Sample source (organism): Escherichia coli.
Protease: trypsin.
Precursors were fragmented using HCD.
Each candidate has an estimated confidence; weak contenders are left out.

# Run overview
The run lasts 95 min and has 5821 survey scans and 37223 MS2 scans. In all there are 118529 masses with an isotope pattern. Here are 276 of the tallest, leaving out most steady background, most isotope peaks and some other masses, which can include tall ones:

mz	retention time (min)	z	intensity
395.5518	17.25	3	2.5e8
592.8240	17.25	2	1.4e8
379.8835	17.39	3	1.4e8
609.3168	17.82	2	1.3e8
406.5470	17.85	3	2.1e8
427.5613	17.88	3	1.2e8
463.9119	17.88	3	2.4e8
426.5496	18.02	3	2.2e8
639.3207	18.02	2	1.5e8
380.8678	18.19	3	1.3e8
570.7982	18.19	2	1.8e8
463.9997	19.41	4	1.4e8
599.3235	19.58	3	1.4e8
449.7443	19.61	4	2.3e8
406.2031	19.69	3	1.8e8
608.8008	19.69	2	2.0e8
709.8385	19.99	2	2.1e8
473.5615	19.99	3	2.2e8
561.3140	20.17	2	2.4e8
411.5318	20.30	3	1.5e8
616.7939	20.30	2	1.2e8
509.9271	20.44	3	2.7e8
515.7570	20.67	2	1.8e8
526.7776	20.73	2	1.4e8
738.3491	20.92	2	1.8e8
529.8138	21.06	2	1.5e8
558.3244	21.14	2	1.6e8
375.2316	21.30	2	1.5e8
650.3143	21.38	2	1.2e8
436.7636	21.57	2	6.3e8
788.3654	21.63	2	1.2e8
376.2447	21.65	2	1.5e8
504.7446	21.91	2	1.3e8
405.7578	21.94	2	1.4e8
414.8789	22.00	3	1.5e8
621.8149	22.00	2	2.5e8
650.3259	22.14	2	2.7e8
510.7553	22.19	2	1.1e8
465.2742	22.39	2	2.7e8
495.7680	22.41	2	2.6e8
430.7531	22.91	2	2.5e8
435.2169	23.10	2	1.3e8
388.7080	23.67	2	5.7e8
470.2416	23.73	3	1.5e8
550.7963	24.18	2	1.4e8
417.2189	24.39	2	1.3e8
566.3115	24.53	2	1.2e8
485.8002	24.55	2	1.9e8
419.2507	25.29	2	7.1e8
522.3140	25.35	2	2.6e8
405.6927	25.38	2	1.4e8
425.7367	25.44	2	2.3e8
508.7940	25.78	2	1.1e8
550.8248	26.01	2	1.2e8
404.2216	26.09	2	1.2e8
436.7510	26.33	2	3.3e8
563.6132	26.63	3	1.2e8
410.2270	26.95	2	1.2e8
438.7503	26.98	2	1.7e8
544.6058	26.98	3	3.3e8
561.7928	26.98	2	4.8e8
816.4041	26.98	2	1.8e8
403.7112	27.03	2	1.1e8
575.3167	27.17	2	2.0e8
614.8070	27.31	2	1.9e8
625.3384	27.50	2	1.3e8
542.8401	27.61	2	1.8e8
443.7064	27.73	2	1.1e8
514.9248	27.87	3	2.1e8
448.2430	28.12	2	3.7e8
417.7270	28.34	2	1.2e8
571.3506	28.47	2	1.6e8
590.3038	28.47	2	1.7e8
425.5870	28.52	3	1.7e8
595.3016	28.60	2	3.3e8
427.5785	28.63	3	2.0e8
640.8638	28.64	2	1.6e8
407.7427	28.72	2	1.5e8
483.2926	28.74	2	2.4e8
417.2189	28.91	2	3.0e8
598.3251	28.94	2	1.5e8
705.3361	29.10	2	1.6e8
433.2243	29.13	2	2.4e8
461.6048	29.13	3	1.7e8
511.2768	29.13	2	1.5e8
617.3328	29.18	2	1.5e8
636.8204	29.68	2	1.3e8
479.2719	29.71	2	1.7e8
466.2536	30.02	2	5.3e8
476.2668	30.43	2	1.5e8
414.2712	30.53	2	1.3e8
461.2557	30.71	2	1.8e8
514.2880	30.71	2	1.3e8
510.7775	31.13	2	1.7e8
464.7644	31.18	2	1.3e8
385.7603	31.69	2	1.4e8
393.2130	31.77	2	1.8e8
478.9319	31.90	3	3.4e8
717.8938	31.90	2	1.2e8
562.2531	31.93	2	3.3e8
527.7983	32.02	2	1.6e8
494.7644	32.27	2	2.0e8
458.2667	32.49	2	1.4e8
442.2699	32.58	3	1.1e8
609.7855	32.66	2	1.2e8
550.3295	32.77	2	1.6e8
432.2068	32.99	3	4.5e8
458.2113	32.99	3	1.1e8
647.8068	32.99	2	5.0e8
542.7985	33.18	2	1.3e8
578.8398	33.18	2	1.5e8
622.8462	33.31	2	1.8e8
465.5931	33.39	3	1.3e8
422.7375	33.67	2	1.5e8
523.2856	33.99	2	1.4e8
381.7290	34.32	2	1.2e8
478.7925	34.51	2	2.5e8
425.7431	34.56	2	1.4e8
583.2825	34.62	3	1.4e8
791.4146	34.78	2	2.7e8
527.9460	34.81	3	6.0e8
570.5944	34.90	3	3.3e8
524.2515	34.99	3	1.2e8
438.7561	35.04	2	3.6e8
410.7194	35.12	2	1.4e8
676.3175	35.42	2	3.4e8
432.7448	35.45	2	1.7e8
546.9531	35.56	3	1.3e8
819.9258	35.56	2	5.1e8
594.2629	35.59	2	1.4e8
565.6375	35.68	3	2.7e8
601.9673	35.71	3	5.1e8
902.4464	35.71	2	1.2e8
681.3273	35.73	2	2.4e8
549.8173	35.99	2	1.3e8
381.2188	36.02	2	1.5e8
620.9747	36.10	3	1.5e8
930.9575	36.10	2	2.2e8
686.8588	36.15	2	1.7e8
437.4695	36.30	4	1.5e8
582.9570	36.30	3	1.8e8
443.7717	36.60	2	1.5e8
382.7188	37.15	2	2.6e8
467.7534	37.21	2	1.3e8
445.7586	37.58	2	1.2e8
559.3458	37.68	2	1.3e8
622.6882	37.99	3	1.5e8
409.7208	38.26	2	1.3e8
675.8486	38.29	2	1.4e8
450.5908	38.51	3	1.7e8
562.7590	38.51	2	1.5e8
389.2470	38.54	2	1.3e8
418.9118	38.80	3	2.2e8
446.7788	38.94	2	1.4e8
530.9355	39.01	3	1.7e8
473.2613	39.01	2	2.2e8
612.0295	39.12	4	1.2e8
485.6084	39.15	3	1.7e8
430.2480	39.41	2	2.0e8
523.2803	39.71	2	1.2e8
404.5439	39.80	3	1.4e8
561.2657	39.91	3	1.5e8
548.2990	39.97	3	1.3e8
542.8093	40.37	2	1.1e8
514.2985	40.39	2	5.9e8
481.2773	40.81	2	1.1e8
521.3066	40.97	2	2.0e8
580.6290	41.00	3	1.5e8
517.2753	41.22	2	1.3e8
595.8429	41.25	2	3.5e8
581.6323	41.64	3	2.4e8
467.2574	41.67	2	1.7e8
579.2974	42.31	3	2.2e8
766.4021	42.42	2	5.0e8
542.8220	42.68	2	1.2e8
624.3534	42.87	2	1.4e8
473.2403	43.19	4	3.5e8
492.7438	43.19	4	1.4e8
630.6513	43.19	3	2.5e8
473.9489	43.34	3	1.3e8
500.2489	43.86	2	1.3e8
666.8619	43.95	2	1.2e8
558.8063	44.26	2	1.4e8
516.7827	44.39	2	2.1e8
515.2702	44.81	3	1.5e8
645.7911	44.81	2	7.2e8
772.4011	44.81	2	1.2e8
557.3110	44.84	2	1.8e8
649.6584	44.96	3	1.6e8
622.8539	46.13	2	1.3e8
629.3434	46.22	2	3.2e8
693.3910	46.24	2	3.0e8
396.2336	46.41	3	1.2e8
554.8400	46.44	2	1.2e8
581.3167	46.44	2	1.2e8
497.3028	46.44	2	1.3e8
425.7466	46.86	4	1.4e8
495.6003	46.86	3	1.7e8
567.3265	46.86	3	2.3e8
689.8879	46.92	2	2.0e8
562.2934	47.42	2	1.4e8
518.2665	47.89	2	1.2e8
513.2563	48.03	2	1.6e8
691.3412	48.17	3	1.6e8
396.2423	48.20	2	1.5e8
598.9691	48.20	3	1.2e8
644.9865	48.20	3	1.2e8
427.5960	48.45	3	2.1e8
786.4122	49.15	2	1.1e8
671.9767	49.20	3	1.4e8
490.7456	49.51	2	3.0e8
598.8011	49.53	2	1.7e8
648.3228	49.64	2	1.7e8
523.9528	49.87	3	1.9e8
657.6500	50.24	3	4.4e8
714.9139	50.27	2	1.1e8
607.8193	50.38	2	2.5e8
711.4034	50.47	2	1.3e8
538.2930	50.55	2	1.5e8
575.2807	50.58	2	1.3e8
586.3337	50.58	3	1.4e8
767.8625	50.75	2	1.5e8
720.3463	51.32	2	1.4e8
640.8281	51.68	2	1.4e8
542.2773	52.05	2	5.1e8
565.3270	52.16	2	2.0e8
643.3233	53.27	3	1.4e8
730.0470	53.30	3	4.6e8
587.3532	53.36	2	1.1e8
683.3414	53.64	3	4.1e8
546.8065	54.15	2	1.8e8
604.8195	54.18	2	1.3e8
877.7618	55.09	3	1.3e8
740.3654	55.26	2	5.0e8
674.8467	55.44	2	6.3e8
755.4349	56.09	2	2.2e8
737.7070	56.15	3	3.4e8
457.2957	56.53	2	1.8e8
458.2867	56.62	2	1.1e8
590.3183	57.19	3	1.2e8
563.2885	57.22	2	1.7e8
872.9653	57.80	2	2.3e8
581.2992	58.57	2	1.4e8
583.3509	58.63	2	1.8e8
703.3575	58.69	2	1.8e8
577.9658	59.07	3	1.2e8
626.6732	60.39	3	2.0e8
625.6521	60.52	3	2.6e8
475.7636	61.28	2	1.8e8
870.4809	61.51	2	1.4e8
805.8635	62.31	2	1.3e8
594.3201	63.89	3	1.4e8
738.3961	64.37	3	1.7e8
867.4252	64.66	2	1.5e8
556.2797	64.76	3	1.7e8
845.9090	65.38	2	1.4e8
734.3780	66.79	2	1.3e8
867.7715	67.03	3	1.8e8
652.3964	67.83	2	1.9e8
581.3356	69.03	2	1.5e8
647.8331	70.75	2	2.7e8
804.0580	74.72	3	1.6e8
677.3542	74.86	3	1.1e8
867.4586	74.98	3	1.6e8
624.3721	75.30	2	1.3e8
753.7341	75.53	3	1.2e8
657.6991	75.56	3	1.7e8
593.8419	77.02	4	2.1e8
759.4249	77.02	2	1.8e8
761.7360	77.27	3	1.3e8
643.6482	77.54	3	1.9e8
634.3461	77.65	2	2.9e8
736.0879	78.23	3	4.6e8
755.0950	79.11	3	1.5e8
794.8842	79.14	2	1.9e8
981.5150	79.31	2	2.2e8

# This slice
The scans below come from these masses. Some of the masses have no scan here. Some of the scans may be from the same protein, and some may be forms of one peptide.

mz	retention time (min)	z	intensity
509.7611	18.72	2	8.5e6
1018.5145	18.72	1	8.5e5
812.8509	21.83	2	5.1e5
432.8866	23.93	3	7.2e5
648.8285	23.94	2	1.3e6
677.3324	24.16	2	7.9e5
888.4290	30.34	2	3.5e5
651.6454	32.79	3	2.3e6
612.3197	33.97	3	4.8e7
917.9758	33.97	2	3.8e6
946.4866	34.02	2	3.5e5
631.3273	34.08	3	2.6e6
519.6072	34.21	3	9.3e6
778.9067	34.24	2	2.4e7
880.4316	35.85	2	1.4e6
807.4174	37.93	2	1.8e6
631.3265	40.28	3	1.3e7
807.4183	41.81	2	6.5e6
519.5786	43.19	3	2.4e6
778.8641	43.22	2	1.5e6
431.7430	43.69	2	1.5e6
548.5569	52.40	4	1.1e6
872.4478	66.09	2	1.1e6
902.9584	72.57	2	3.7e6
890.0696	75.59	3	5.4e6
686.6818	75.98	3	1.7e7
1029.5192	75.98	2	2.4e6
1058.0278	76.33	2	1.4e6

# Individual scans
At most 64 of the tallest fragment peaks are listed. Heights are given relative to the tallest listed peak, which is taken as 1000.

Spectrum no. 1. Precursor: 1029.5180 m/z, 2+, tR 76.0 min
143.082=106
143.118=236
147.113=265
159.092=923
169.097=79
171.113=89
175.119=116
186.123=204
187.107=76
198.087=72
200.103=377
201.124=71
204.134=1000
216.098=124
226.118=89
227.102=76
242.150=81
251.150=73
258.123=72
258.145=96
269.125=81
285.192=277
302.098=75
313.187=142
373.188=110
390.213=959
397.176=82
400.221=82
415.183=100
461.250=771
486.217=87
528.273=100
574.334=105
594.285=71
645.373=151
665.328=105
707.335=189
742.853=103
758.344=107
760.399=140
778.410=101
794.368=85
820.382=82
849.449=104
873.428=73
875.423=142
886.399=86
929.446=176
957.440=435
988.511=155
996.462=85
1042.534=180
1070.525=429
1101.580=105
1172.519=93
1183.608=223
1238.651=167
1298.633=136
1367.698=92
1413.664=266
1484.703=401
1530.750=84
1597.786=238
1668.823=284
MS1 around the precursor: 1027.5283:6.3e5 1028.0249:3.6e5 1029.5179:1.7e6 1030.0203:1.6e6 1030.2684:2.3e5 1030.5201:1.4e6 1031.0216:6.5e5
Peptide matches:
1. AAGLSQYEHLIDDAIAWGK, probability 99%
Source protein: Transaldolase A (talA, P0A869)
Identified fragments: [(143.082, "b2"), (143.118, "GL-28 internal"), (147.113, "y1"), (159.092, "W immonium"), (171.113, "GL internal"), (186.123, "y2-18"), (187.107, "y2-17"), (198.087, "SQ-18 internal"), (200.103, "b3"), (201.124, "LS internal"), (204.134, "y2"), (216.098, "SQ internal"), (242.150, "AGL internal"), (251.150, "HL internal"), (258.123, "AW internal"), (258.145, "GLS internal"), (285.192, "a4"), (302.098, "DDA internal"), (313.187, "b4"), (373.188, "y3-17"), (390.213, "y3"), (400.221, "b5"), (415.183, "IDDA internal"), (461.250, "y4"), (528.273, "b6"), (574.334, "y5"), (645.373, "y6"), (707.335, "b13(2+)"), (742.853, "b14(2+)"), (760.399, "y7"), (820.382, "b8"), (873.428, "y15(2+)"), (875.423, "y8"), (929.446, "a9"), (957.440, "b9"), (988.511, "y9"), (1042.534, "a10"), (1070.525, "b10"), (1183.608, "b11"), (1238.651, "y11"), (1298.633, "b12"), (1367.698, "y12"), (1413.664, "b13"), (1484.703, "b14"), (1530.750, "y13"), (1597.786, "b15"), (1668.823, "b16")]

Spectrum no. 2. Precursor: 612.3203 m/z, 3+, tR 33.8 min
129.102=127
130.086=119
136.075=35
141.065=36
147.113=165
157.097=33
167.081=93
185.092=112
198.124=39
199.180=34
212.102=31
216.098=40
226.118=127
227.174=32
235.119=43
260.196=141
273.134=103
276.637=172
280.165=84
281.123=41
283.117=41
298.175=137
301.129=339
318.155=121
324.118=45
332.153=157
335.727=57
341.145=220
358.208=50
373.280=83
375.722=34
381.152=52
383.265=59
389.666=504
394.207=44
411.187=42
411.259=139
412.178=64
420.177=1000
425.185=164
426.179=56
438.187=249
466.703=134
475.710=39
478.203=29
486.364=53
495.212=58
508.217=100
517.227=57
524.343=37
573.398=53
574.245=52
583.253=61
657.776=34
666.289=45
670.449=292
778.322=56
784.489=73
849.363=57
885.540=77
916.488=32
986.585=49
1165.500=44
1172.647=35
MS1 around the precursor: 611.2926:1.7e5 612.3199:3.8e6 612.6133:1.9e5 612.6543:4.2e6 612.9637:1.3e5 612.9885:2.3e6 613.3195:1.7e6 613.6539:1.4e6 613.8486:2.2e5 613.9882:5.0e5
Peptide matches:
1. HYHPQDATTNPSLLLK, probability 99%
Source protein: Transaldolase A (talA, P0A869)
Identified fragments: [(129.102, "y1-18"), (130.086, "y1-17"), (136.075, "Y immonium"), (147.113, "y1"), (157.097, "PS-28 internal"), (167.081, "PS-18 internal"), (185.092, "PS internal"), (198.124, "PQ-28 internal"), (199.180, "LL-28 internal"), (212.102, "NP internal"), (216.098, "TN internal"), (226.118, "PQ internal"), (227.174, "LL internal"), (235.119, "HP internal"), (260.196, "y2"), (273.134, "a2"), (280.165, "PSL-18 internal"), (283.117, "b2-18"), (298.175, "PSL internal"), (301.129, "b2"), (332.153, "b5(2+)"), (335.727, "y6(2+)"), (341.145, "PQD internal"), (373.280, "y3"), (381.152, "b6-17(2+)"), (389.666, "b6(2+)"), (411.259, "PSLL internal"), (420.177, "b3-18"), (425.185, "b7(2+)"), (438.187, "b3"), (466.703, "b8-18(2+)"), (475.710, "b8(2+)"), (478.203, "HPQD internal"), (486.364, "y4"), (517.227, "b4-18"), (524.343, "PSLLL internal"), (573.398, "y5"), (574.245, "b10-18(2+)"), (583.253, "b10(2+)"), (666.289, "b12-18(2+)"), (670.449, "y6"), (778.322, "b6"), (784.489, "y7"), (849.363, "b7"), (885.540, "y8"), (986.585, "y9"), (1165.500, "b10"), (1172.647, "y11")]

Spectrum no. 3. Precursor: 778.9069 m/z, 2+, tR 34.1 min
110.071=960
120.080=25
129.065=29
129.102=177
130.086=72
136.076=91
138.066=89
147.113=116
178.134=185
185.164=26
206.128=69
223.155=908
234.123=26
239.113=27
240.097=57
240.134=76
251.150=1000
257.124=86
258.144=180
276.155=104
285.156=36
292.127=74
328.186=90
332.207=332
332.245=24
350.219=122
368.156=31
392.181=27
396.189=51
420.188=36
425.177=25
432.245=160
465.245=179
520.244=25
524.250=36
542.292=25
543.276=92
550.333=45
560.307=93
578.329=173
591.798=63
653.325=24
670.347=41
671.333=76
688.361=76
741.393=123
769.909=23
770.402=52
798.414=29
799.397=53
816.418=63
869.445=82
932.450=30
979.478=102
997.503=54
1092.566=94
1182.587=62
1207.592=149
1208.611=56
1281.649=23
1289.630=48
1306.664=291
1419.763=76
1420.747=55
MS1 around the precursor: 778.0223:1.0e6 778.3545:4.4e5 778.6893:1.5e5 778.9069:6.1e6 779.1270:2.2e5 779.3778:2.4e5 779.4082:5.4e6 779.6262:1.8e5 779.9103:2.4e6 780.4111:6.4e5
Peptide matches:
1. HLVDLYQQQGVEK, probability 99%
Source protein: Transaldolase A (talA, P0A869)
Identified fragments: [(110.071, "H immonium"), (129.102, "y1-18"), (130.086, "y1-17"), (136.076, "Y immonium"), (147.113, "y1"), (223.155, "a2"), (251.150, "b2"), (257.124, "QQ internal"), (258.144, "y2-18"), (276.155, "y2"), (285.156, "QGV internal"), (292.127, "YQ internal"), (328.186, "LVD internal"), (332.207, "b3-18"), (350.219, "b3"), (392.181, "DLY internal"), (420.188, "YQQ internal"), (432.245, "y4"), (465.245, "b4"), (542.292, "y5-18"), (543.276, "y5-17"), (550.333, "a5"), (560.307, "y5"), (578.329, "b5"), (591.798, "b10(2+)"), (670.347, "y6-18"), (671.333, "y6-17"), (688.361, "y6"), (741.393, "b6"), (798.414, "y7-18"), (799.397, "y7-17"), (816.418, "y7"), (869.445, "b7"), (979.478, "y8"), (997.503, "b8"), (1092.566, "y9"), (1182.587, "b10"), (1207.592, "y10"), (1281.649, "b11"), (1289.630, "y11-17"), (1306.664, "y11")]

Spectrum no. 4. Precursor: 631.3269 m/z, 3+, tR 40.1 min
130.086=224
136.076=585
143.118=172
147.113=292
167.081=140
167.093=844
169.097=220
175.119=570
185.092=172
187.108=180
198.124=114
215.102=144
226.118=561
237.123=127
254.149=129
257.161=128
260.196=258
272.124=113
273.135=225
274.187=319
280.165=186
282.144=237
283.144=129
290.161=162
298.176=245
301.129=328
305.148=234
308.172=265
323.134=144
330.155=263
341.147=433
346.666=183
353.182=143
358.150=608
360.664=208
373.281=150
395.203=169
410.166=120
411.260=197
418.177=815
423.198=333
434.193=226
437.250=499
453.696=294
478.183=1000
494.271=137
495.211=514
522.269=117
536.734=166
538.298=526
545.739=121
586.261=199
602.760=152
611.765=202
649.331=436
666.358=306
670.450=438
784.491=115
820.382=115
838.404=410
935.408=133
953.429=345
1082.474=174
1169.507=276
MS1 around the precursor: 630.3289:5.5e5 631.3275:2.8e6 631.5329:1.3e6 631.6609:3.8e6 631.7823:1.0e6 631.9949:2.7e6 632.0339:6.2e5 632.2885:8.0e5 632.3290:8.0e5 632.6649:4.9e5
Peptide matches:
1. (+57.02)-HYHPQDATTNPSLLLK, probability 45%
2. H(+57.02)YHPQDATTNPSLLLK, probability 20%
3. HYH(+57.02)PQDATTNPSLLLK, probability 10%
Same sequence; the site is what is uncertain.
Source protein: Transaldolase A (talA, P0A869), if the peptide is right
Identified fragments (first sequence): [(130.086, "y1-17"), (136.076, "Y immonium"), (147.113, "y1"), (167.093, "a1"), (260.196, "y2"), (280.165, "PSL-18 internal"), (298.176, "PSL internal"), (330.155, "a2"), (341.147, "PQD internal"), (358.150, "b2"), (360.664, "b5(2+)"), (373.281, "y3"), (411.260, "PSLL internal"), (418.177, "b6(2+)"), (453.696, "b7(2+)"), (495.211, "b3"), (545.739, "b9-18(2+)"), (602.760, "b10-18(2+)"), (611.765, "b10(2+)"), (670.450, "y6"), (784.491, "y7")]

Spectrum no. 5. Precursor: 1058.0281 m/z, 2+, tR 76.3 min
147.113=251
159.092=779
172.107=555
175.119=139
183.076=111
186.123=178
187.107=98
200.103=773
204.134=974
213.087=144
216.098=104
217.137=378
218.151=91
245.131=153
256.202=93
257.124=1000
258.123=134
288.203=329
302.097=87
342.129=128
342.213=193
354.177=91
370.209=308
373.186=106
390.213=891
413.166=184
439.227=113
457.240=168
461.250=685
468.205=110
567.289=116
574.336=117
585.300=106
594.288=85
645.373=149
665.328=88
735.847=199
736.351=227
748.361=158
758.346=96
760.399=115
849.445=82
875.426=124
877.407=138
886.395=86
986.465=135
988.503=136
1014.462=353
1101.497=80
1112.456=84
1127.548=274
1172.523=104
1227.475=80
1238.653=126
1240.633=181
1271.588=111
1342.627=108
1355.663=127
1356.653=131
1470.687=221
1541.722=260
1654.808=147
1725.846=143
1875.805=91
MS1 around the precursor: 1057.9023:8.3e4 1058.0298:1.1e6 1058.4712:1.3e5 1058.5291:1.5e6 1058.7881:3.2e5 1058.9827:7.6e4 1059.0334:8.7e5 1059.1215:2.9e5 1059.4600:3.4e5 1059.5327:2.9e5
Compared with scan 1, the neutral mass is about 57.02 Da heavier. Shared peaks include that scan's y3, y4, y5, y6, y7, y8, y9 and y11. Moved by the same mass: scan 1's b2 to 200.103, b3 to 257.124, b4 to 370.209, b5 to 457.240, b6 to 585.300.
Peptide matches:
1. (+57.02)-AAGLSQYEHLIDDAIAWGK, probability 70%
Source protein: Transaldolase A (talA, P0A869), if the peptide is right
Identified fragments: [(147.113, "y1"), (159.092, "W immonium"), (172.107, "a2"), (186.123, "y2-18"), (187.107, "y2-17"), (200.103, "b2"), (204.134, "y2"), (216.098, "SQ internal"), (257.124, "b3"), (258.123, "AW internal"), (302.097, "DDA internal"), (342.213, "a4"), (370.209, "b4"), (373.186, "y3-17"), (390.213, "y3"), (439.227, "b5-18"), (457.240, "b5"), (461.250, "y4"), (567.289, "b6-18"), (574.336, "y5"), (585.300, "b6"), (645.373, "y6"), (735.847, "b13(2+)"), (736.351, "b13(2+) iso1"), (748.361, "b7"), (760.399, "y7"), (875.426, "y8"), (877.407, "b8"), (986.465, "a9"), (988.503, "y9"), (1014.462, "b9"), (1127.548, "b10"), (1238.653, "y11"), (1240.633, "b11"), (1355.663, "b12"), (1470.687, "b13"), (1541.722, "b14"), (1654.808, "b15"), (1725.846, "b16")]

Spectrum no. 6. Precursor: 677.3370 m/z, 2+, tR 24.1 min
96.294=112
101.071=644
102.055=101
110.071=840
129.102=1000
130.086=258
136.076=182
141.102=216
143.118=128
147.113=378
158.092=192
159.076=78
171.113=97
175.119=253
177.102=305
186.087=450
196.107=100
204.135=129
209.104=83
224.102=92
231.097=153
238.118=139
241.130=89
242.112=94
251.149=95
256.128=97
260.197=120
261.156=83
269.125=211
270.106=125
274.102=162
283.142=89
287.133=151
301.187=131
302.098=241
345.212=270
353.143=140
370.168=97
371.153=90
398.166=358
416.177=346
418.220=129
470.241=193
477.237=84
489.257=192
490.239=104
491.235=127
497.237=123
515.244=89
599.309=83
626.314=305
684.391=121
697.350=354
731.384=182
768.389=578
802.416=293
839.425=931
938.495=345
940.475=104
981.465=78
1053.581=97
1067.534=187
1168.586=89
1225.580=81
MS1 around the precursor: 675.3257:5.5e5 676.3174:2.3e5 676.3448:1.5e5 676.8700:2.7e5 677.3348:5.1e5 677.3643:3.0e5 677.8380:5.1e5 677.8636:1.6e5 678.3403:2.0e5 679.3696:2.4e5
Peptide matches:
1. (+57.02)-AGTEVAAAHAGWR, probability 70%
Source protein: Purine nucleoside phosphorylase YfiH (yfiH, P33644), if the peptide is right
Identified fragments: [(101.071, "a1"), (102.055, "E immonium"), (110.071, "H immonium"), (143.118, "VA-28 internal"), (158.092, "a2"), (159.076, "GT internal"), (171.113, "VA internal"), (175.119, "y1"), (186.087, "b2"), (209.104, "AH internal"), (231.097, "TE internal"), (269.125, "b3-18"), (287.133, "b3"), (398.166, "b4-18"), (416.177, "b4"), (418.220, "y3"), (489.257, "y4"), (497.237, "b11(2+)"), (515.244, "b5"), (626.314, "y5"), (697.350, "y6"), (768.389, "y7"), (839.425, "y8"), (938.495, "y9"), (1067.534, "y10"), (1168.586, "y11")]

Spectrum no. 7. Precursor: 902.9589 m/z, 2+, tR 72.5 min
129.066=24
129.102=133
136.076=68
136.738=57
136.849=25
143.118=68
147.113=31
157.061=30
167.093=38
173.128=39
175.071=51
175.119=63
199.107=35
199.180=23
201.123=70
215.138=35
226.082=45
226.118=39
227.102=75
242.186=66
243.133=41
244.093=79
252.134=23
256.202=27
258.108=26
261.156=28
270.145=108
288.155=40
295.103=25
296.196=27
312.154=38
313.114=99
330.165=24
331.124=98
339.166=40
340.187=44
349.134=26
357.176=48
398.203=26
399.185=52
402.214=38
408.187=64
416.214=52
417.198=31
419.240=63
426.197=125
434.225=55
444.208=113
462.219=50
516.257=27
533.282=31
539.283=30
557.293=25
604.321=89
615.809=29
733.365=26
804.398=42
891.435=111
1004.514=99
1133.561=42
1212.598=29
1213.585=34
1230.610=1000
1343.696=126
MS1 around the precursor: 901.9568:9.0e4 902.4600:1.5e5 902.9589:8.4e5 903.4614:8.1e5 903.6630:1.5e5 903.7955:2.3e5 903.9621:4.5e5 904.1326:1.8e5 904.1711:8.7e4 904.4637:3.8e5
Peptide matches:
1. SSSSLLPELSAEANPFR, probability 99%
Source protein: Z-ring associated protein G (zapG, P0ADW5)
Identified fragments: [(157.061, "b2-18"), (173.128, "SL-28 internal"), (175.071, "b2"), (175.119, "y1"), (199.107, "PE-28 internal"), (201.123, "SL internal"), (215.138, "EL-28 internal"), (227.102, "PE internal"), (243.133, "EL internal"), (244.093, "b3-18"), (270.145, "SSL-18 internal"), (288.155, "SSL internal"), (312.154, "ELS-18 internal"), (330.165, "ELS internal"), (331.124, "b4-18"), (340.187, "LPE internal"), (349.134, "b4"), (402.214, "y3-17"), (419.240, "y3"), (434.225, "a5"), (444.208, "b5-18"), (462.219, "b5"), (516.257, "y4-17"), (533.282, "y4"), (557.293, "b6-18"), (604.321, "y5"), (615.809, "y11(2+)"), (733.365, "y6"), (804.398, "y7"), (891.435, "y8"), (1004.514, "y9"), (1133.561, "y10"), (1212.598, "y11-18"), (1213.585, "y11-17"), (1230.610, "y11"), (1343.696, "y12")]

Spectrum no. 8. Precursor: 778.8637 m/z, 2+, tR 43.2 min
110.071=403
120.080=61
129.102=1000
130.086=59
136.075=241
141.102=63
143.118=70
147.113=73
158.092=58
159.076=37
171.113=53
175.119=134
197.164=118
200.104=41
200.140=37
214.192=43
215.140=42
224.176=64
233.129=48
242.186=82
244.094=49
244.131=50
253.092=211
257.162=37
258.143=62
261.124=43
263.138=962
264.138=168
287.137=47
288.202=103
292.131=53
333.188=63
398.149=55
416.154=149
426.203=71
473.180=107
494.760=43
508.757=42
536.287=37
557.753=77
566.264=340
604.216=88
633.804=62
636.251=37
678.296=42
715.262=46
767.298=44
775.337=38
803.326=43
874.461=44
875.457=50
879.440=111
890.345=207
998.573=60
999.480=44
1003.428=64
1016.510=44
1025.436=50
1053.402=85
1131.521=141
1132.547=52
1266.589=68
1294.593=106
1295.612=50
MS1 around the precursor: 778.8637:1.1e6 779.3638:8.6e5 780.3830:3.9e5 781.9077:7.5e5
Peptide matches:
1. KISAQMGYHDYPF, probability 90%
Source protein: HTH-type transcriptional regulator KdgR (kdgR, P76268)
Identified fragments: [(110.071, "H immonium"), (120.080, "F immonium"), (136.075, "Y immonium"), (159.076, "SA internal"), (200.104, "AQ internal"), (214.192, "a2"), (224.176, "b2-18"), (233.129, "YP-28 internal"), (242.186, "b2"), (253.092, "HD internal"), (261.124, "YP internal"), (263.138, "y2"), (287.137, "SAQ internal"), (416.154, "YHD internal"), (426.203, "y3"), (473.180, "GYHD internal"), (508.757, "b9(2+)"), (557.753, "b10-17(2+)"), (566.264, "b10(2+)"), (678.296, "y5"), (879.440, "b8"), (999.480, "b9-17"), (1016.510, "b9"), (1131.521, "b10"), (1266.589, "a11"), (1294.593, "b11")]

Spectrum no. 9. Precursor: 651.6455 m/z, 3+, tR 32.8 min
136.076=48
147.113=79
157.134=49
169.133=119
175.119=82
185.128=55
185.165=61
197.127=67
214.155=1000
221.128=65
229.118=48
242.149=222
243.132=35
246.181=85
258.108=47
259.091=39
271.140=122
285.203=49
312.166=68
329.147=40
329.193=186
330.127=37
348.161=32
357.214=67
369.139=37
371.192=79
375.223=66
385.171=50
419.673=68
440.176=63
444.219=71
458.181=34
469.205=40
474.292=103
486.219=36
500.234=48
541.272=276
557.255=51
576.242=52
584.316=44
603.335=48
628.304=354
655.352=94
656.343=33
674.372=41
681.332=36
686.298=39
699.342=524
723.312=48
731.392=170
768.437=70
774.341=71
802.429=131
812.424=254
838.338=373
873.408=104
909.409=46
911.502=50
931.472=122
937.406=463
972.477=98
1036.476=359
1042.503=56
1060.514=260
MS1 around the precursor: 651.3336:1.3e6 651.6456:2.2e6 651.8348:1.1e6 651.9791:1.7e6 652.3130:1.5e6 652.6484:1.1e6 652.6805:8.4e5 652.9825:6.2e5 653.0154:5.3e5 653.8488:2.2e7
Peptide matches: not identified

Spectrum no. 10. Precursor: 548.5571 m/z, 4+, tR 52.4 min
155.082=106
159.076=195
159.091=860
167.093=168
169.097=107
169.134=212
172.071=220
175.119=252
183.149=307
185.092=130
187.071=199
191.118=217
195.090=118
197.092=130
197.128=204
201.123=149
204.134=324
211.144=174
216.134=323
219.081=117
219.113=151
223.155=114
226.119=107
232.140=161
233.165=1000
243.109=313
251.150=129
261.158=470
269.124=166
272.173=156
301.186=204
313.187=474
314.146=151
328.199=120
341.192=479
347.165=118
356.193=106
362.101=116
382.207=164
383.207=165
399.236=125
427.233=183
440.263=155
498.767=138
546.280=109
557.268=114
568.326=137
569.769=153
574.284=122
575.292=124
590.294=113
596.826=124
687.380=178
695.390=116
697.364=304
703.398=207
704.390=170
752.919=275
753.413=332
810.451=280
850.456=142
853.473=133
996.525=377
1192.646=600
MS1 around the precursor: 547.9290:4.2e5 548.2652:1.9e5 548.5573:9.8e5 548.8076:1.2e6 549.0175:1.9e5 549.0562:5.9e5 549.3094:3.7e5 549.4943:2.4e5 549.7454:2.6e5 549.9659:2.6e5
Peptide matches:
1. LFAAGNLPSKPVWLEQVHGK, probability 99%
Source protein: Purine nucleoside phosphorylase YfiH (yfiH, P33644)
Identified fragments: [(159.091, "W immonium"), (167.093, "HG-28 internal"), (169.134, "PV-28 internal"), (172.071, "GN internal"), (183.149, "LP-28 internal"), (185.092, "PS internal"), (191.118, "FA-28 internal"), (195.090, "HG internal"), (197.128, "PV internal"), (204.134, "y2"), (211.144, "LP internal"), (216.134, "SK internal"), (219.113, "FA internal"), (233.165, "a2"), (243.109, "AGN internal"), (261.158, "b2"), (313.187, "PSK internal"), (314.146, "AAGN internal"), (341.192, "y3"), (356.193, "AGNL internal"), (382.207, "GNLP internal"), (383.207, "PVW internal"), (399.236, "VWL internal"), (440.263, "y4"), (498.767, "y8(2+)"), (557.268, "b6-17"), (568.326, "y5"), (596.826, "y10(2+)"), (687.380, "b7"), (695.390, "y12-18(2+)"), (697.364, "y6"), (704.390, "y12(2+)"), (752.919, "y13(2+)"), (810.451, "y7"), (996.525, "y8"), (1192.646, "y10")]

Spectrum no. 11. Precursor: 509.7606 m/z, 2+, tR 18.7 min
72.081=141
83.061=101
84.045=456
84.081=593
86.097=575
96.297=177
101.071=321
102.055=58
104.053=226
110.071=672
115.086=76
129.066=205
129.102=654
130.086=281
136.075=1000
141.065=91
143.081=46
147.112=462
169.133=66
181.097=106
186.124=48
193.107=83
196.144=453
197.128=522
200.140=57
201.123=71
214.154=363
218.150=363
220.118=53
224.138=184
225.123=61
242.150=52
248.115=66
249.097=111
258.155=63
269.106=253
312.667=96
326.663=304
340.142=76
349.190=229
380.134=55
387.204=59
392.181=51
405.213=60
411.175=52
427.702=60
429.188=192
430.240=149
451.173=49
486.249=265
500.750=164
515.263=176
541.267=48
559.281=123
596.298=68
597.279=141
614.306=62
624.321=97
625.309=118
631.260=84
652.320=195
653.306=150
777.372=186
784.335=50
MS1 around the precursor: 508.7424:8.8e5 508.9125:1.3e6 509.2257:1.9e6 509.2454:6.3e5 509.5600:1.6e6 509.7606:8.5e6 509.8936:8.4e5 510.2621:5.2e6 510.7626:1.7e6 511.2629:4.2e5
Peptide matches:
1. QLYQHMAK, probability 99%
Source protein: Z-ring associated protein G (zapG, P0ADW5)
Identified fragments: [(84.045, "Q-17 immonium"), (84.081, "K-17 immonium"), (86.097, "L/I immonium"), (101.071, "a1"), (104.053, "M immonium"), (110.071, "H immonium"), (129.102, "y1-18"), (130.086, "y1-17"), (136.075, "Y immonium"), (147.112, "y1"), (200.140, "y2-18"), (201.123, "y2-17"), (214.154, "a2"), (218.150, "y2"), (224.138, "b2-18"), (225.123, "b2-17"), (242.150, "b2"), (269.106, "HM internal"), (326.663, "b5-18(2+)"), (340.142, "HMA internal"), (349.190, "y3"), (387.204, "b3-18"), (392.181, "b6-18(2+)"), (405.213, "b3"), (427.702, "b7-18(2+)"), (429.188, "YQH internal"), (486.249, "y4"), (500.750, "precursor-18(2+)"), (515.263, "b4-18"), (597.279, "y5-17"), (614.306, "y5"), (652.320, "b5-18"), (653.306, "b5-17"), (777.372, "y6")]

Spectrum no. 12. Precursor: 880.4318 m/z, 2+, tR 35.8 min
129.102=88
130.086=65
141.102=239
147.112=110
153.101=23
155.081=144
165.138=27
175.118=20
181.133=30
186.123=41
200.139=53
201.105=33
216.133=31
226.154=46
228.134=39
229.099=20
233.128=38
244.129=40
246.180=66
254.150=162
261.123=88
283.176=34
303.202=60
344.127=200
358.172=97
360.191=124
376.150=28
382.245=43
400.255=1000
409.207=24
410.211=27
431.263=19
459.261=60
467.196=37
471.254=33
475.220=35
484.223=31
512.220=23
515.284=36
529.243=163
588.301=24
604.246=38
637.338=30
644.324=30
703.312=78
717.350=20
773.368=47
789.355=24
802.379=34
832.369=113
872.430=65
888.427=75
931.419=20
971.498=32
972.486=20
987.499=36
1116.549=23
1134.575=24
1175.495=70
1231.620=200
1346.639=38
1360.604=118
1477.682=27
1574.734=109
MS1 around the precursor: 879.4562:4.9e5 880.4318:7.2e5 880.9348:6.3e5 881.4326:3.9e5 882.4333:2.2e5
Peptide matches:
1. (+57.02)-KPMDPYVVEEDPGVK, probability 80%
2. K(+57.02)PMDPYVVEEDPGVK, probability 5%
Same sequence; the site is what is uncertain.
Source protein: Transaldolase A (talA, P0A869)
Identified fragments (first sequence): [(129.102, "y1-18"), (130.086, "y1-17"), (147.112, "y1"), (155.081, "PG internal"), (186.123, "b1"), (201.105, "PM-28 internal"), (229.099, "PM internal"), (233.128, "PY-28 internal"), (246.180, "y2"), (254.150, "PGV internal"), (261.123, "PY internal"), (283.176, "b2"), (303.202, "y3"), (344.127, "PMD internal"), (360.191, "PYV internal"), (376.150, "DPY internal"), (382.245, "y4-18"), (400.255, "y4"), (459.261, "PYVV internal"), (475.220, "DPYV internal"), (512.220, "b4-17"), (515.284, "y5"), (529.243, "b4"), (588.301, "PYVVE internal"), (604.246, "PMDPY internal"), (644.324, "y6"), (703.312, "PMDPYV internal"), (773.368, "y7"), (789.355, "b6"), (872.430, "y8"), (888.427, "b7"), (971.498, "y9"), (987.499, "b8"), (1116.549, "b9"), (1134.575, "y10"), (1231.620, "y11"), (1346.639, "y12"), (1360.604, "b11"), (1477.682, "y13"), (1574.734, "y14")]

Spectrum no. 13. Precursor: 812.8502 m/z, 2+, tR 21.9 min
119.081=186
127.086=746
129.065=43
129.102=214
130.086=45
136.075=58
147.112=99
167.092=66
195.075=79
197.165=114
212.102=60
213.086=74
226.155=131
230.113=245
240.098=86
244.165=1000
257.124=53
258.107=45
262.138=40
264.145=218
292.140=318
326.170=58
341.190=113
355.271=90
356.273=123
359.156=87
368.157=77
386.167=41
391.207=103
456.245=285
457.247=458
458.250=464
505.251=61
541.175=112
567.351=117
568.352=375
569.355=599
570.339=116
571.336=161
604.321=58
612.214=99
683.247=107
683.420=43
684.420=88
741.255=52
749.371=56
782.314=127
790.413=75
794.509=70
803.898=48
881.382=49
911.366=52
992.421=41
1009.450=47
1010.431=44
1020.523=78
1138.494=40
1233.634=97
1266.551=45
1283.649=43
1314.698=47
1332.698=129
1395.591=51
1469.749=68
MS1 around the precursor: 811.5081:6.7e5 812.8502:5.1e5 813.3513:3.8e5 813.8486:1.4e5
Peptide matches:
1. TQEQQVVAAC(+305.07)DK, probability 40%
Source protein: Transaldolase A (talA, P0A869), if the peptide is right
Identified fragments: [(129.102, "y1-18"), (130.086, "y1-17"), (147.112, "y1"), (212.102, "b2-18"), (213.086, "b2-17"), (230.113, "b2"), (262.138, "y2"), (359.156, "b3"), (741.255, "y4"), (911.366, "y6"), (992.421, "y7-18"), (1010.431, "y7"), (1138.494, "y8"), (1266.551, "y9"), (1395.591, "y10")]

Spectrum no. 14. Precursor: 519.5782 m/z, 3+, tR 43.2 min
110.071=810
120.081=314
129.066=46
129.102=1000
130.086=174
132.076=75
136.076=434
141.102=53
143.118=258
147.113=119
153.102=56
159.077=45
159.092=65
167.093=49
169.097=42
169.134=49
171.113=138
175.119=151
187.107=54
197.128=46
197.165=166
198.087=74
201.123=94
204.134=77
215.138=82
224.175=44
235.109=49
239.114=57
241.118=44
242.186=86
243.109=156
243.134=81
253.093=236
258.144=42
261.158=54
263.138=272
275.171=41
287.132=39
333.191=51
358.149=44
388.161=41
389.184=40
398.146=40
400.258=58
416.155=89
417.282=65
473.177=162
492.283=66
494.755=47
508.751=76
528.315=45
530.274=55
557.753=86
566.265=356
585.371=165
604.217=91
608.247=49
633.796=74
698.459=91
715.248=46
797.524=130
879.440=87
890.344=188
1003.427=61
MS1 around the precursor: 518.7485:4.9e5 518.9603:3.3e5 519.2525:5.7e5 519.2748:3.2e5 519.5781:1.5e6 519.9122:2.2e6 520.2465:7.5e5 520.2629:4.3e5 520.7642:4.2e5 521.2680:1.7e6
Same neutral mass as scan 8, at another charge and at about the same time. Shared peaks include that scan's b2, b8, b9(2+), b10(2+) and y2.
Peptide matches:
1. KISAQMGYHDYPF, probability 99%
Source protein: HTH-type transcriptional regulator KdgR (kdgR, P76268)
Identified fragments: [(110.071, "H immonium"), (120.081, "F immonium"), (136.076, "Y immonium"), (224.175, "b2-18"), (242.186, "b2"), (263.138, "y2"), (287.132, "SAQ internal"), (358.149, "GYH internal"), (400.258, "b4"), (416.155, "YHD internal"), (473.177, "GYHD internal"), (508.751, "b9(2+)"), (528.315, "b5"), (557.753, "b10-17(2+)"), (566.265, "b10(2+)"), (879.440, "b8")]

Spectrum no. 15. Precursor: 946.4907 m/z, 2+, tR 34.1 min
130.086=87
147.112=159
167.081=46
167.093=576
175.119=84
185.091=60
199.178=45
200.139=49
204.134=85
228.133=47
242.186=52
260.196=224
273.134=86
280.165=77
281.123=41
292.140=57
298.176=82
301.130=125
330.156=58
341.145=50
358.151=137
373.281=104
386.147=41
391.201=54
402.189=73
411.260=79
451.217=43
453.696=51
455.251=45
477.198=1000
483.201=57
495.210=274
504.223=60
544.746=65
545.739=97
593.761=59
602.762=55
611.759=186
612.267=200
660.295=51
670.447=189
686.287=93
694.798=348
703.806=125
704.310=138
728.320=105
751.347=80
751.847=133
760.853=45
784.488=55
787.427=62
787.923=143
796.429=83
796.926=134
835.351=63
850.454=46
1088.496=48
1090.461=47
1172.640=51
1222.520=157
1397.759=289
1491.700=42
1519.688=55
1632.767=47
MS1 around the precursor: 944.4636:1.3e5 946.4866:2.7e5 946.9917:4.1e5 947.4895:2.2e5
Against scan 2, the neutral mass is about 57.03 Da heavier. Recurring here: that scan's b2, y1, y2, y3, y6, y7 and y11. Shifted by that mass, divided by the ion's charge: scan 2's b3 to 495.210, b6 to 835.351, b8(2+) to 504.223, b10 to 1222.520, b10(2+) to 611.759.
Peptide matches:
1. HYH(+57.02)PQDATTNPSLLLK, probability 60%
2. H(+57.02)YHPQDATTNPSLLLK, probability 10%
Same sequence; the site is what is uncertain.
Source protein: Transaldolase A (talA, P0A869), if the peptide is right
Identified fragments (first sequence): [(130.086, "y1-17"), (147.112, "y1"), (167.081, "PS-18 internal"), (185.091, "PS internal"), (242.186, "y2-18"), (260.196, "y2"), (273.134, "a2"), (280.165, "PSL-18 internal"), (292.140, "H(+57.02)P internal"), (298.176, "PSL internal"), (301.130, "b2"), (330.156, "YH(+57.02)-28 internal"), (341.145, "PQD internal"), (358.151, "YH(+57.02) internal"), (373.281, "y3"), (411.260, "PSLL internal"), (477.198, "b3-18"), (495.210, "b3"), (504.223, "b8(2+)"), (545.739, "b9-18(2+)"), (602.762, "b10-18(2+)"), (611.759, "b10(2+)"), (612.267, "b10(2+) iso1"), (660.295, "b11(2+)"), (670.447, "y6"), (694.798, "b12-18(2+)"), (703.806, "b12(2+)"), (704.310, "b12(2+) iso1"), (751.347, "b13-18(2+)"), (751.847, "b13-17(2+)"), (784.488, "y7"), (787.427, "y14-18(2+)"), (787.923, "y14-17(2+)"), (796.429, "y14(2+)"), (796.926, "y14(2+) iso1"), (835.351, "b6"), (1090.461, "b9-18"), (1172.640, "y11"), (1222.520, "b10"), (1397.759, "y13"), (1491.700, "a13"), (1519.688, "b13"), (1632.767, "b14")]

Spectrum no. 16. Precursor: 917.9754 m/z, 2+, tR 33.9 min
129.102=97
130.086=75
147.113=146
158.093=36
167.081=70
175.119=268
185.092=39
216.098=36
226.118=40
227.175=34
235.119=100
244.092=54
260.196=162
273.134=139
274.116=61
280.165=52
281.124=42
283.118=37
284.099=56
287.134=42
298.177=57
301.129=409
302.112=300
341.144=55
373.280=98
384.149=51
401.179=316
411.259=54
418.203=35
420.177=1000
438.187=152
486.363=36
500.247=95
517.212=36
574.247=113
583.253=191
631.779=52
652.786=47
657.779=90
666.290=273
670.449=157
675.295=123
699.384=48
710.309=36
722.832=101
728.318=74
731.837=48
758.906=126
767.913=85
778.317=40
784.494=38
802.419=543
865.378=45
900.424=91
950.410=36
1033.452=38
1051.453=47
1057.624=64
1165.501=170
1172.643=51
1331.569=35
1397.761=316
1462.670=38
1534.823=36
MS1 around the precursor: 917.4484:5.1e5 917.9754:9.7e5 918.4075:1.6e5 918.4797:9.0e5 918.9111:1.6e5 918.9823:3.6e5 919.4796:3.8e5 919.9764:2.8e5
Same neutral mass as scan 2, at another charge and at about the same time. The peaks in common include that scan's b10(2+), y1, y2, y3, y4, y6, y7 and y11.
Peptide matches:
1. HYHPQDATTNPSLLLK, probability 99%
Source protein: Transaldolase A (talA, P0A869)
Identified fragments: [(129.102, "y1-18"), (130.086, "y1-17"), (147.113, "y1"), (167.081, "PS-18 internal"), (185.092, "PS internal"), (216.098, "TN internal"), (226.118, "PQ internal"), (227.175, "LL internal"), (235.119, "HP internal"), (244.092, "QD internal"), (260.196, "y2"), (273.134, "a2"), (280.165, "PSL-18 internal"), (283.118, "b2-18"), (298.177, "PSL internal"), (301.129, "b2"), (341.144, "PQD internal"), (373.280, "y3"), (411.259, "PSLL internal"), (420.177, "b3-18"), (438.187, "b3"), (486.363, "y4"), (574.247, "b10-18(2+)"), (583.253, "b10(2+)"), (631.779, "b11(2+)"), (666.290, "b12-18(2+)"), (670.449, "y6"), (675.295, "b12(2+)"), (699.384, "y13(2+)"), (722.832, "b13-18(2+)"), (731.837, "b13(2+)"), (758.906, "y14-18(2+)"), (767.913, "y14(2+)"), (784.494, "y7"), (950.410, "b8"), (1033.452, "b9-18"), (1051.453, "b9"), (1057.624, "y10"), (1165.501, "b10"), (1172.643, "y11"), (1331.569, "b12-18"), (1397.761, "y13"), (1462.670, "b13"), (1534.823, "y14")]

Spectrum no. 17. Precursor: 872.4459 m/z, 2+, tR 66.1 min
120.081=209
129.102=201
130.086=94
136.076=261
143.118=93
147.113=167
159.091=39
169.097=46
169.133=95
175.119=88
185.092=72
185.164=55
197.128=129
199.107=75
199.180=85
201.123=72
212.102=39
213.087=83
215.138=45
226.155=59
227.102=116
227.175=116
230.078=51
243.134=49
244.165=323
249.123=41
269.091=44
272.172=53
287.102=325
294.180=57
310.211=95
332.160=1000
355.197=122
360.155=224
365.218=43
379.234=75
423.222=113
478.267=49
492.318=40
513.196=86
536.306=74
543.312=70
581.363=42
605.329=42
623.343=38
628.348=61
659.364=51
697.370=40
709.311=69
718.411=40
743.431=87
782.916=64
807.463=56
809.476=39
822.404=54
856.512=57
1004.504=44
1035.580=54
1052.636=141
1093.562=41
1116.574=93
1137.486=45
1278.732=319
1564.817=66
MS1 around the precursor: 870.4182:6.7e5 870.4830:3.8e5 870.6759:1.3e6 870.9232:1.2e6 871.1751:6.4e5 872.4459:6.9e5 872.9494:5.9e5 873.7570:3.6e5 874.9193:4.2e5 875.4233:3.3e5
Peptide matches: no peptide assigned

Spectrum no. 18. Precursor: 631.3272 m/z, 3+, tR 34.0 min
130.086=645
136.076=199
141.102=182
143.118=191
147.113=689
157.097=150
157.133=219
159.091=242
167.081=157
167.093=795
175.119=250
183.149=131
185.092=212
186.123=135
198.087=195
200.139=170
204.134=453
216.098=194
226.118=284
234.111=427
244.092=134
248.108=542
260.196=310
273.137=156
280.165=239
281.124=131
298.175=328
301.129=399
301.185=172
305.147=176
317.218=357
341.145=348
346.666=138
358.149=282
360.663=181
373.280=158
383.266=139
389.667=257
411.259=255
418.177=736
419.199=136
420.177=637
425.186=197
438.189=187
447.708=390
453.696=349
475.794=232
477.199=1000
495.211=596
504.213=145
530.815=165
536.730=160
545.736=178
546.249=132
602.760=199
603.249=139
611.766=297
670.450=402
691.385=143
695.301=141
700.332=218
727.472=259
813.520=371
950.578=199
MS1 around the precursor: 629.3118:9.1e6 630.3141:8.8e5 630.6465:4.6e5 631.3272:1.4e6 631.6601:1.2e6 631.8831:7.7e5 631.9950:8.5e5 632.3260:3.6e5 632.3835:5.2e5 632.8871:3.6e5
Peptide matches:
1. HYH(+57.02)PQDATTNPSLLLK, probability 40%
2. (+57.02)-HYHPQDATTNPSLLLK, probability 20%
3. H(+57.02)YHPQDATTNPSLLLK, probability 15%
Same sequence; the site is what is uncertain.
Source protein: Transaldolase A (talA, P0A869), if the peptide is right
Identified fragments (first sequence): [(130.086, "y1-17"), (136.076, "Y immonium"), (147.113, "y1"), (157.097, "PS-28 internal"), (167.081, "PS-18 internal"), (185.092, "PS internal"), (198.087, "TN-18 internal"), (216.098, "TN internal"), (226.118, "PQ internal"), (244.092, "QD internal"), (248.108, "b3(2+)"), (260.196, "y2"), (273.137, "a2"), (280.165, "PSL-18 internal"), (298.175, "PSL internal"), (301.129, "b2"), (341.145, "PQD internal"), (358.149, "YH(+57.02) internal"), (360.663, "b5(2+)"), (373.280, "y3"), (411.259, "PSLL internal"), (418.177, "b6(2+)"), (453.696, "b7(2+)"), (477.199, "b3-18"), (495.211, "b3"), (545.736, "b9-18(2+)"), (602.760, "b10-18(2+)"), (603.249, "b10-17(2+)"), (611.766, "b10(2+)"), (670.450, "y6")]

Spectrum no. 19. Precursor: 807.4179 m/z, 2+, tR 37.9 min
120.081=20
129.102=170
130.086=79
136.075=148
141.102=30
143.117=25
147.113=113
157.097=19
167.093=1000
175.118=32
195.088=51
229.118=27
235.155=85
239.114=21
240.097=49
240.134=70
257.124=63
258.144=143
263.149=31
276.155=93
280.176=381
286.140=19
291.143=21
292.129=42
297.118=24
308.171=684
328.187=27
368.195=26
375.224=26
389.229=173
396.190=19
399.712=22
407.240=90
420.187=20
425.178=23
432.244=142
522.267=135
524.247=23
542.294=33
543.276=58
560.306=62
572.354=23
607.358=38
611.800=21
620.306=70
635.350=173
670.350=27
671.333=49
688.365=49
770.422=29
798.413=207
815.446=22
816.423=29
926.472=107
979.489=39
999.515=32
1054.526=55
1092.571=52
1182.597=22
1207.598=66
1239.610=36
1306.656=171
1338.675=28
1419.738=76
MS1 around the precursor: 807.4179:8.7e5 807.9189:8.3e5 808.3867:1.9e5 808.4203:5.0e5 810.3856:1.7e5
Relative to scan 3, the neutral mass is about 57.02 Da heavier. The peaks in common include that scan's y4, y5, y6, y7, y8, y9, y10 and y11. Moved by the same mass: scan 3's b2 to 308.171, b3 to 407.240, b4 to 522.267, b5 to 635.350, b6 to 798.413.
Peptide matches:
1. H(+57.02)LVDLYQQQGVEK, probability 75%
2. (+57.02)-HLVDLYQQQGVEK, probability 15%
Same sequence; the site is what is uncertain.
Source protein: Transaldolase A (talA, P0A869)
Identified fragments (first sequence): [(129.102, "y1-18"), (130.086, "y1-17"), (136.075, "Y immonium"), (147.113, "y1"), (157.097, "GV internal"), (167.093, "a1"), (229.118, "DL internal"), (257.124, "QQ internal"), (258.144, "y2-18"), (276.155, "y2"), (280.176, "a2"), (286.140, "GVE internal"), (292.129, "YQ internal"), (308.171, "b2"), (328.187, "LVD internal"), (375.224, "y3"), (389.229, "b3-18"), (399.712, "b6(2+)"), (407.240, "b3"), (420.187, "YQQ internal"), (432.244, "y4"), (522.267, "b4"), (542.294, "y5-18"), (543.276, "y5-17"), (560.306, "y5"), (607.358, "a5"), (611.800, "b10-17(2+)"), (620.306, "b10(2+)"), (635.350, "b5"), (670.350, "y6-18"), (671.333, "y6-17"), (688.365, "y6"), (770.422, "a6"), (798.413, "b6"), (816.423, "y7"), (926.472, "b7"), (979.489, "y8"), (1054.526, "b8"), (1092.571, "y9"), (1182.597, "b9"), (1207.598, "y10"), (1239.610, "b10"), (1306.656, "y11"), (1338.675, "b11"), (1419.738, "y12")]

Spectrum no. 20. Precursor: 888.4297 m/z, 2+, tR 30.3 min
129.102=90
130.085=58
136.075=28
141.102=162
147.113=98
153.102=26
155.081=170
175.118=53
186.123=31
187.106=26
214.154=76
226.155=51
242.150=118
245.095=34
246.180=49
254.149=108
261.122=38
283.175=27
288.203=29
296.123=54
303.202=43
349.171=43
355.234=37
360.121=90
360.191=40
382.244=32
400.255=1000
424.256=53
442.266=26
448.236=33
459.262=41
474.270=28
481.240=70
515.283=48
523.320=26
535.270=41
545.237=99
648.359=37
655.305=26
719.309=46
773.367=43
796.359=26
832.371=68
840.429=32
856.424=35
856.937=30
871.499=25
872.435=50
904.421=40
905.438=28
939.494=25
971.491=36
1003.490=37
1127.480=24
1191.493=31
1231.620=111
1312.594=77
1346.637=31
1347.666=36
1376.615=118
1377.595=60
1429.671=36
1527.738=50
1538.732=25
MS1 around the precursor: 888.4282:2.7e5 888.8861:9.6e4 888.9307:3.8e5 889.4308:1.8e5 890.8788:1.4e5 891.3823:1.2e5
Peptide matches:
1. (+57.02)-KPM(+15.99)DPYVVEEDPGVK, probability 80%
2. K(+57.02)PM(+15.99)DPYVVEEDPGVK, probability 10%
Same sequence; the site is what is uncertain.
Source protein: Transaldolase A (talA, P0A869)
Identified fragments (first sequence): [(129.102, "y1-18"), (130.085, "y1-17"), (136.075, "Y immonium"), (147.113, "y1"), (155.081, "PG internal"), (186.123, "b1"), (245.095, "PM(+15.99) internal"), (246.180, "y2"), (254.149, "PGV internal"), (261.122, "PY internal"), (283.175, "b2"), (303.202, "y3"), (360.121, "PM(+15.99)D internal"), (360.191, "PYV internal"), (382.244, "y4-18"), (400.255, "y4"), (459.262, "PYVV internal"), (481.240, "b4-64"), (515.283, "y5"), (545.237, "b4"), (719.309, "PM(+15.99)DPYV internal"), (773.367, "y7"), (840.429, "b7-64"), (856.424, "precursor-64(2+)"), (872.435, "y8"), (904.421, "b7"), (939.494, "b8-64"), (1003.490, "b8"), (1231.620, "y11"), (1346.637, "y12")]

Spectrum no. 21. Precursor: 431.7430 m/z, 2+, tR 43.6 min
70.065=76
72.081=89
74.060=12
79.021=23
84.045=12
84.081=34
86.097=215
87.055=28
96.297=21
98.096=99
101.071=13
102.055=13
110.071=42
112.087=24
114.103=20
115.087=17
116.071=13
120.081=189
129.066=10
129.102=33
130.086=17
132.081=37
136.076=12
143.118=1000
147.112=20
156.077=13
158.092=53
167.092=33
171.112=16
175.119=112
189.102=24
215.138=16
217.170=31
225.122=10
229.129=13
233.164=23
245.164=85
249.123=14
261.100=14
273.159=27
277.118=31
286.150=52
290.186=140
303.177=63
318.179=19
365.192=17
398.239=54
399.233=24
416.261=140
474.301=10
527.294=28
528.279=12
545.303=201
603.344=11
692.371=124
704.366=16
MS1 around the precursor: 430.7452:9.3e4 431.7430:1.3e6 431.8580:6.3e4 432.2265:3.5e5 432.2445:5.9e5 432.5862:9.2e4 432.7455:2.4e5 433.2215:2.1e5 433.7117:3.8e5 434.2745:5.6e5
Peptide matches:
1. (+57.02)-LFELGAR, probability 90%
Source protein: HTH-type transcriptional regulator KdgR (kdgR, P76268)
Identified fragments: [(84.045, "E-18 immonium"), (86.097, "L/I immonium"), (101.071, "GA-28 internal"), (102.055, "E immonium"), (112.087, "R-17 immonium"), (120.081, "F immonium"), (129.066, "GA internal"), (143.118, "a1"), (158.092, "y1-17"), (171.112, "b1"), (175.119, "y1"), (229.129, "y2-17"), (249.123, "FE-28 internal"), (277.118, "FE internal"), (286.150, "y3-17"), (290.186, "a2"), (303.177, "y3"), (318.179, "b2"), (399.233, "y4-17"), (416.261, "y4"), (527.294, "y5-18"), (528.279, "y5-17"), (545.303, "y5"), (692.371, "y6")]

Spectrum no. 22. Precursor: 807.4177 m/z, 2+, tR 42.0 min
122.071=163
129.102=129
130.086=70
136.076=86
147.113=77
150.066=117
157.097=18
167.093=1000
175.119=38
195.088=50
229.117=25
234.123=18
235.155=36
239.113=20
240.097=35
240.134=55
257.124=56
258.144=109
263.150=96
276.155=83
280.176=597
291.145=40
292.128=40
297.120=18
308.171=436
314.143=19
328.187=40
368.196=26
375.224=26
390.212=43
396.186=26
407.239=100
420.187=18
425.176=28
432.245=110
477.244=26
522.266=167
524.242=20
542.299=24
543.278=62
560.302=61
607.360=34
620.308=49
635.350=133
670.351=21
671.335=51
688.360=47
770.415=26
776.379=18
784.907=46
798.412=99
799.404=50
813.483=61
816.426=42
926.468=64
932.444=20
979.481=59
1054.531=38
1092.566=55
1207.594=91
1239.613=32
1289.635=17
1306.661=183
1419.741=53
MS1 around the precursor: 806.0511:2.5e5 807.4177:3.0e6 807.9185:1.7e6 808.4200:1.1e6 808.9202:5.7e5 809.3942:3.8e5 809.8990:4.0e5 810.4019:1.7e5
Compared with scan 3, this peptide measures about 57.02 Da heavier. Shared peaks include scan 3's y4, y5, y6, y7, y8, y9, y10 and y11. Shifted by that mass: that scan's b2 to 308.171, b3 to 407.239, b4 to 522.266, b5 to 635.350, b6 to 798.412.
Peptide matches:
1. H(+57.02)LVDLYQQQGVEK, probability 65%
2. (+57.02)-HLVDLYQQQGVEK, probability 25%
Same sequence; the site is what is uncertain.
Source protein: Transaldolase A (talA, P0A869)
Identified fragments (first sequence): [(129.102, "y1-18"), (130.086, "y1-17"), (136.076, "Y immonium"), (147.113, "y1"), (157.097, "GV internal"), (167.093, "a1"), (229.117, "DL internal"), (257.124, "QQ internal"), (258.144, "y2-18"), (276.155, "y2"), (280.176, "a2"), (292.128, "YQ internal"), (308.171, "b2"), (314.143, "QQG internal"), (328.187, "LVD internal"), (375.224, "y3"), (407.239, "b3"), (420.187, "YQQ internal"), (432.245, "y4"), (522.266, "b4"), (543.278, "y5-17"), (560.302, "y5"), (620.308, "b10(2+)"), (635.350, "b5"), (670.351, "y6-18"), (671.335, "y6-17"), (688.360, "y6"), (770.415, "a6"), (798.412, "b6"), (816.426, "y7"), (926.468, "b7"), (979.481, "y8"), (1054.531, "b8"), (1092.566, "y9"), (1207.594, "y10"), (1239.613, "b10"), (1289.635, "y11-17"), (1306.661, "y11"), (1419.741, "y12")]

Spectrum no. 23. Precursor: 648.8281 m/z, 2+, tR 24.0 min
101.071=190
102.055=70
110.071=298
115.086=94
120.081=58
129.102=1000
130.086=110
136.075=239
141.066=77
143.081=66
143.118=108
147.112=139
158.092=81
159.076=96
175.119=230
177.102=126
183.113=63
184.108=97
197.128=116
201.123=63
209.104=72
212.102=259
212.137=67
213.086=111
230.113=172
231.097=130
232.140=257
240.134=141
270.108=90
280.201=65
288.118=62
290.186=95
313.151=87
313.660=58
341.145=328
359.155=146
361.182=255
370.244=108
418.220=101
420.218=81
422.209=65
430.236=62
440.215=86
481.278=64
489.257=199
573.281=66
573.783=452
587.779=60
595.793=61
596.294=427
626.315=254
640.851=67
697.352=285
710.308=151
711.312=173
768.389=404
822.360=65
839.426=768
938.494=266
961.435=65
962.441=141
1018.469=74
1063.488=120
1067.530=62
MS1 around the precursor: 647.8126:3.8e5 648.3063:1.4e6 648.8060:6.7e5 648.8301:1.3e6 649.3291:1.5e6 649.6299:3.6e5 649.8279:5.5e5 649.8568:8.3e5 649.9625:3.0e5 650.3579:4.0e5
Peptide matches:
1. AGTEVAAAHAGWR, probability 99%
Source protein: Purine nucleoside phosphorylase YfiH (yfiH, P33644)
Identified fragments: [(101.071, "a2"), (102.055, "E immonium"), (110.071, "H immonium"), (115.086, "AA-28 internal"), (141.066, "GT-18 internal"), (143.081, "AA internal"), (158.092, "y1-17"), (159.076, "GT internal"), (175.119, "y1"), (209.104, "AH internal"), (212.102, "b3-18"), (213.086, "TE-18 internal"), (230.113, "b3"), (231.097, "TE internal"), (270.108, "GTE-18 internal"), (288.118, "GTE internal"), (341.145, "b4-18"), (359.155, "b4"), (418.220, "y3"), (420.218, "y8(2+)"), (440.215, "b10(2+)"), (489.257, "y4"), (626.315, "y5"), (697.352, "y6"), (768.389, "y7"), (839.426, "y8"), (938.494, "y9"), (1067.530, "y10")]

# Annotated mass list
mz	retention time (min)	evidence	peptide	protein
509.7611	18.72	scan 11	QLYQHMAK	zapG
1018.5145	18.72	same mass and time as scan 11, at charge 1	QLYQHMAK	zapG
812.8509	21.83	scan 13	TQEQQVVAAC(+305.07)DK (only a guess)	talA, if the peptide is right
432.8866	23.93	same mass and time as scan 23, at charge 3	AGTEVAAAHAGWR	yfiH
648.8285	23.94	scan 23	AGTEVAAAHAGWR	yfiH
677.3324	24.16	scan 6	(+57.02)-AGTEVAAAHAGWR (uncertain)	yfiH, if the peptide is right
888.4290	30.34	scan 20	(+57.02)-KPM(+15.99)DPYVVEEDPGVK (site uncertain)	talA
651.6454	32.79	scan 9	unknown	-
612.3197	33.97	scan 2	HYHPQDATTNPSLLLK	talA
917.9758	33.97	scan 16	HYHPQDATTNPSLLLK	talA
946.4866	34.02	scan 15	HYH(+57.02)PQDATTNPSLLLK (uncertain)	talA, if the peptide is right
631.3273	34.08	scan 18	HYH(+57.02)PQDATTNPSLLLK (only a guess)	talA, if the peptide is right
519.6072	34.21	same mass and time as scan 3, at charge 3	HLVDLYQQQGVEK	talA
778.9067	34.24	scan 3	HLVDLYQQQGVEK	talA
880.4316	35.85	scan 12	(+57.02)-KPMDPYVVEEDPGVK (site uncertain)	talA
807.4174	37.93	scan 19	H(+57.02)LVDLYQQQGVEK (site uncertain)	talA
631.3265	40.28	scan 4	(+57.02)-HYHPQDATTNPSLLLK (only a guess)	talA, if the peptide is right
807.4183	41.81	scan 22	H(+57.02)LVDLYQQQGVEK (site uncertain)	talA
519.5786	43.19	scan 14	KISAQMGYHDYPF	kdgR
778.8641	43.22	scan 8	KISAQMGYHDYPF	kdgR
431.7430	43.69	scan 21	(+57.02)-LFELGAR	kdgR
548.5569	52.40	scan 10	LFAAGNLPSKPVWLEQVHGK	yfiH
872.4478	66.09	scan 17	unknown	-
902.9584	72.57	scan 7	SSSSLLPELSAEANPFR	zapG
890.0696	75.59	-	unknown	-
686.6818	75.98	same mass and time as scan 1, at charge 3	AAGLSQYEHLIDDAIAWGK	talA
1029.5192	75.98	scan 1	AAGLSQYEHLIDDAIAWGK	talA
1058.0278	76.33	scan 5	(+57.02)-AAGLSQYEHLIDDAIAWGK (uncertain)	talA, if the peptide is right

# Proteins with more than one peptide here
- Scans 1, 2, 3, 12, 16, 19, 20 and 22: 4 peptides of Transaldolase A (talA, P0A869). These scans cover residues 25-59, 113-125 and 189-203 of its 316 residues. Scans 4, 5, 13, 15 and 18 may belong here too.
- Scans 7 and 11: 2 peptides of Z-ring associated protein G (zapG, P0ADW5). These scans cover residues 72-96 of its 132 residues.
- Scans 8, 14 and 21: 2 peptides of HTH-type transcriptional regulator KdgR (kdgR, P76268). These scans cover residues 76-82 and 251-263 of its 263 residues.
- Scans 10 and 23: 2 peptides of Purine nucleoside phosphorylase YfiH (yfiH, P33644). These scans cover residues 54-73 and 116-128 of its 243 residues. Scan 6 may belong here too.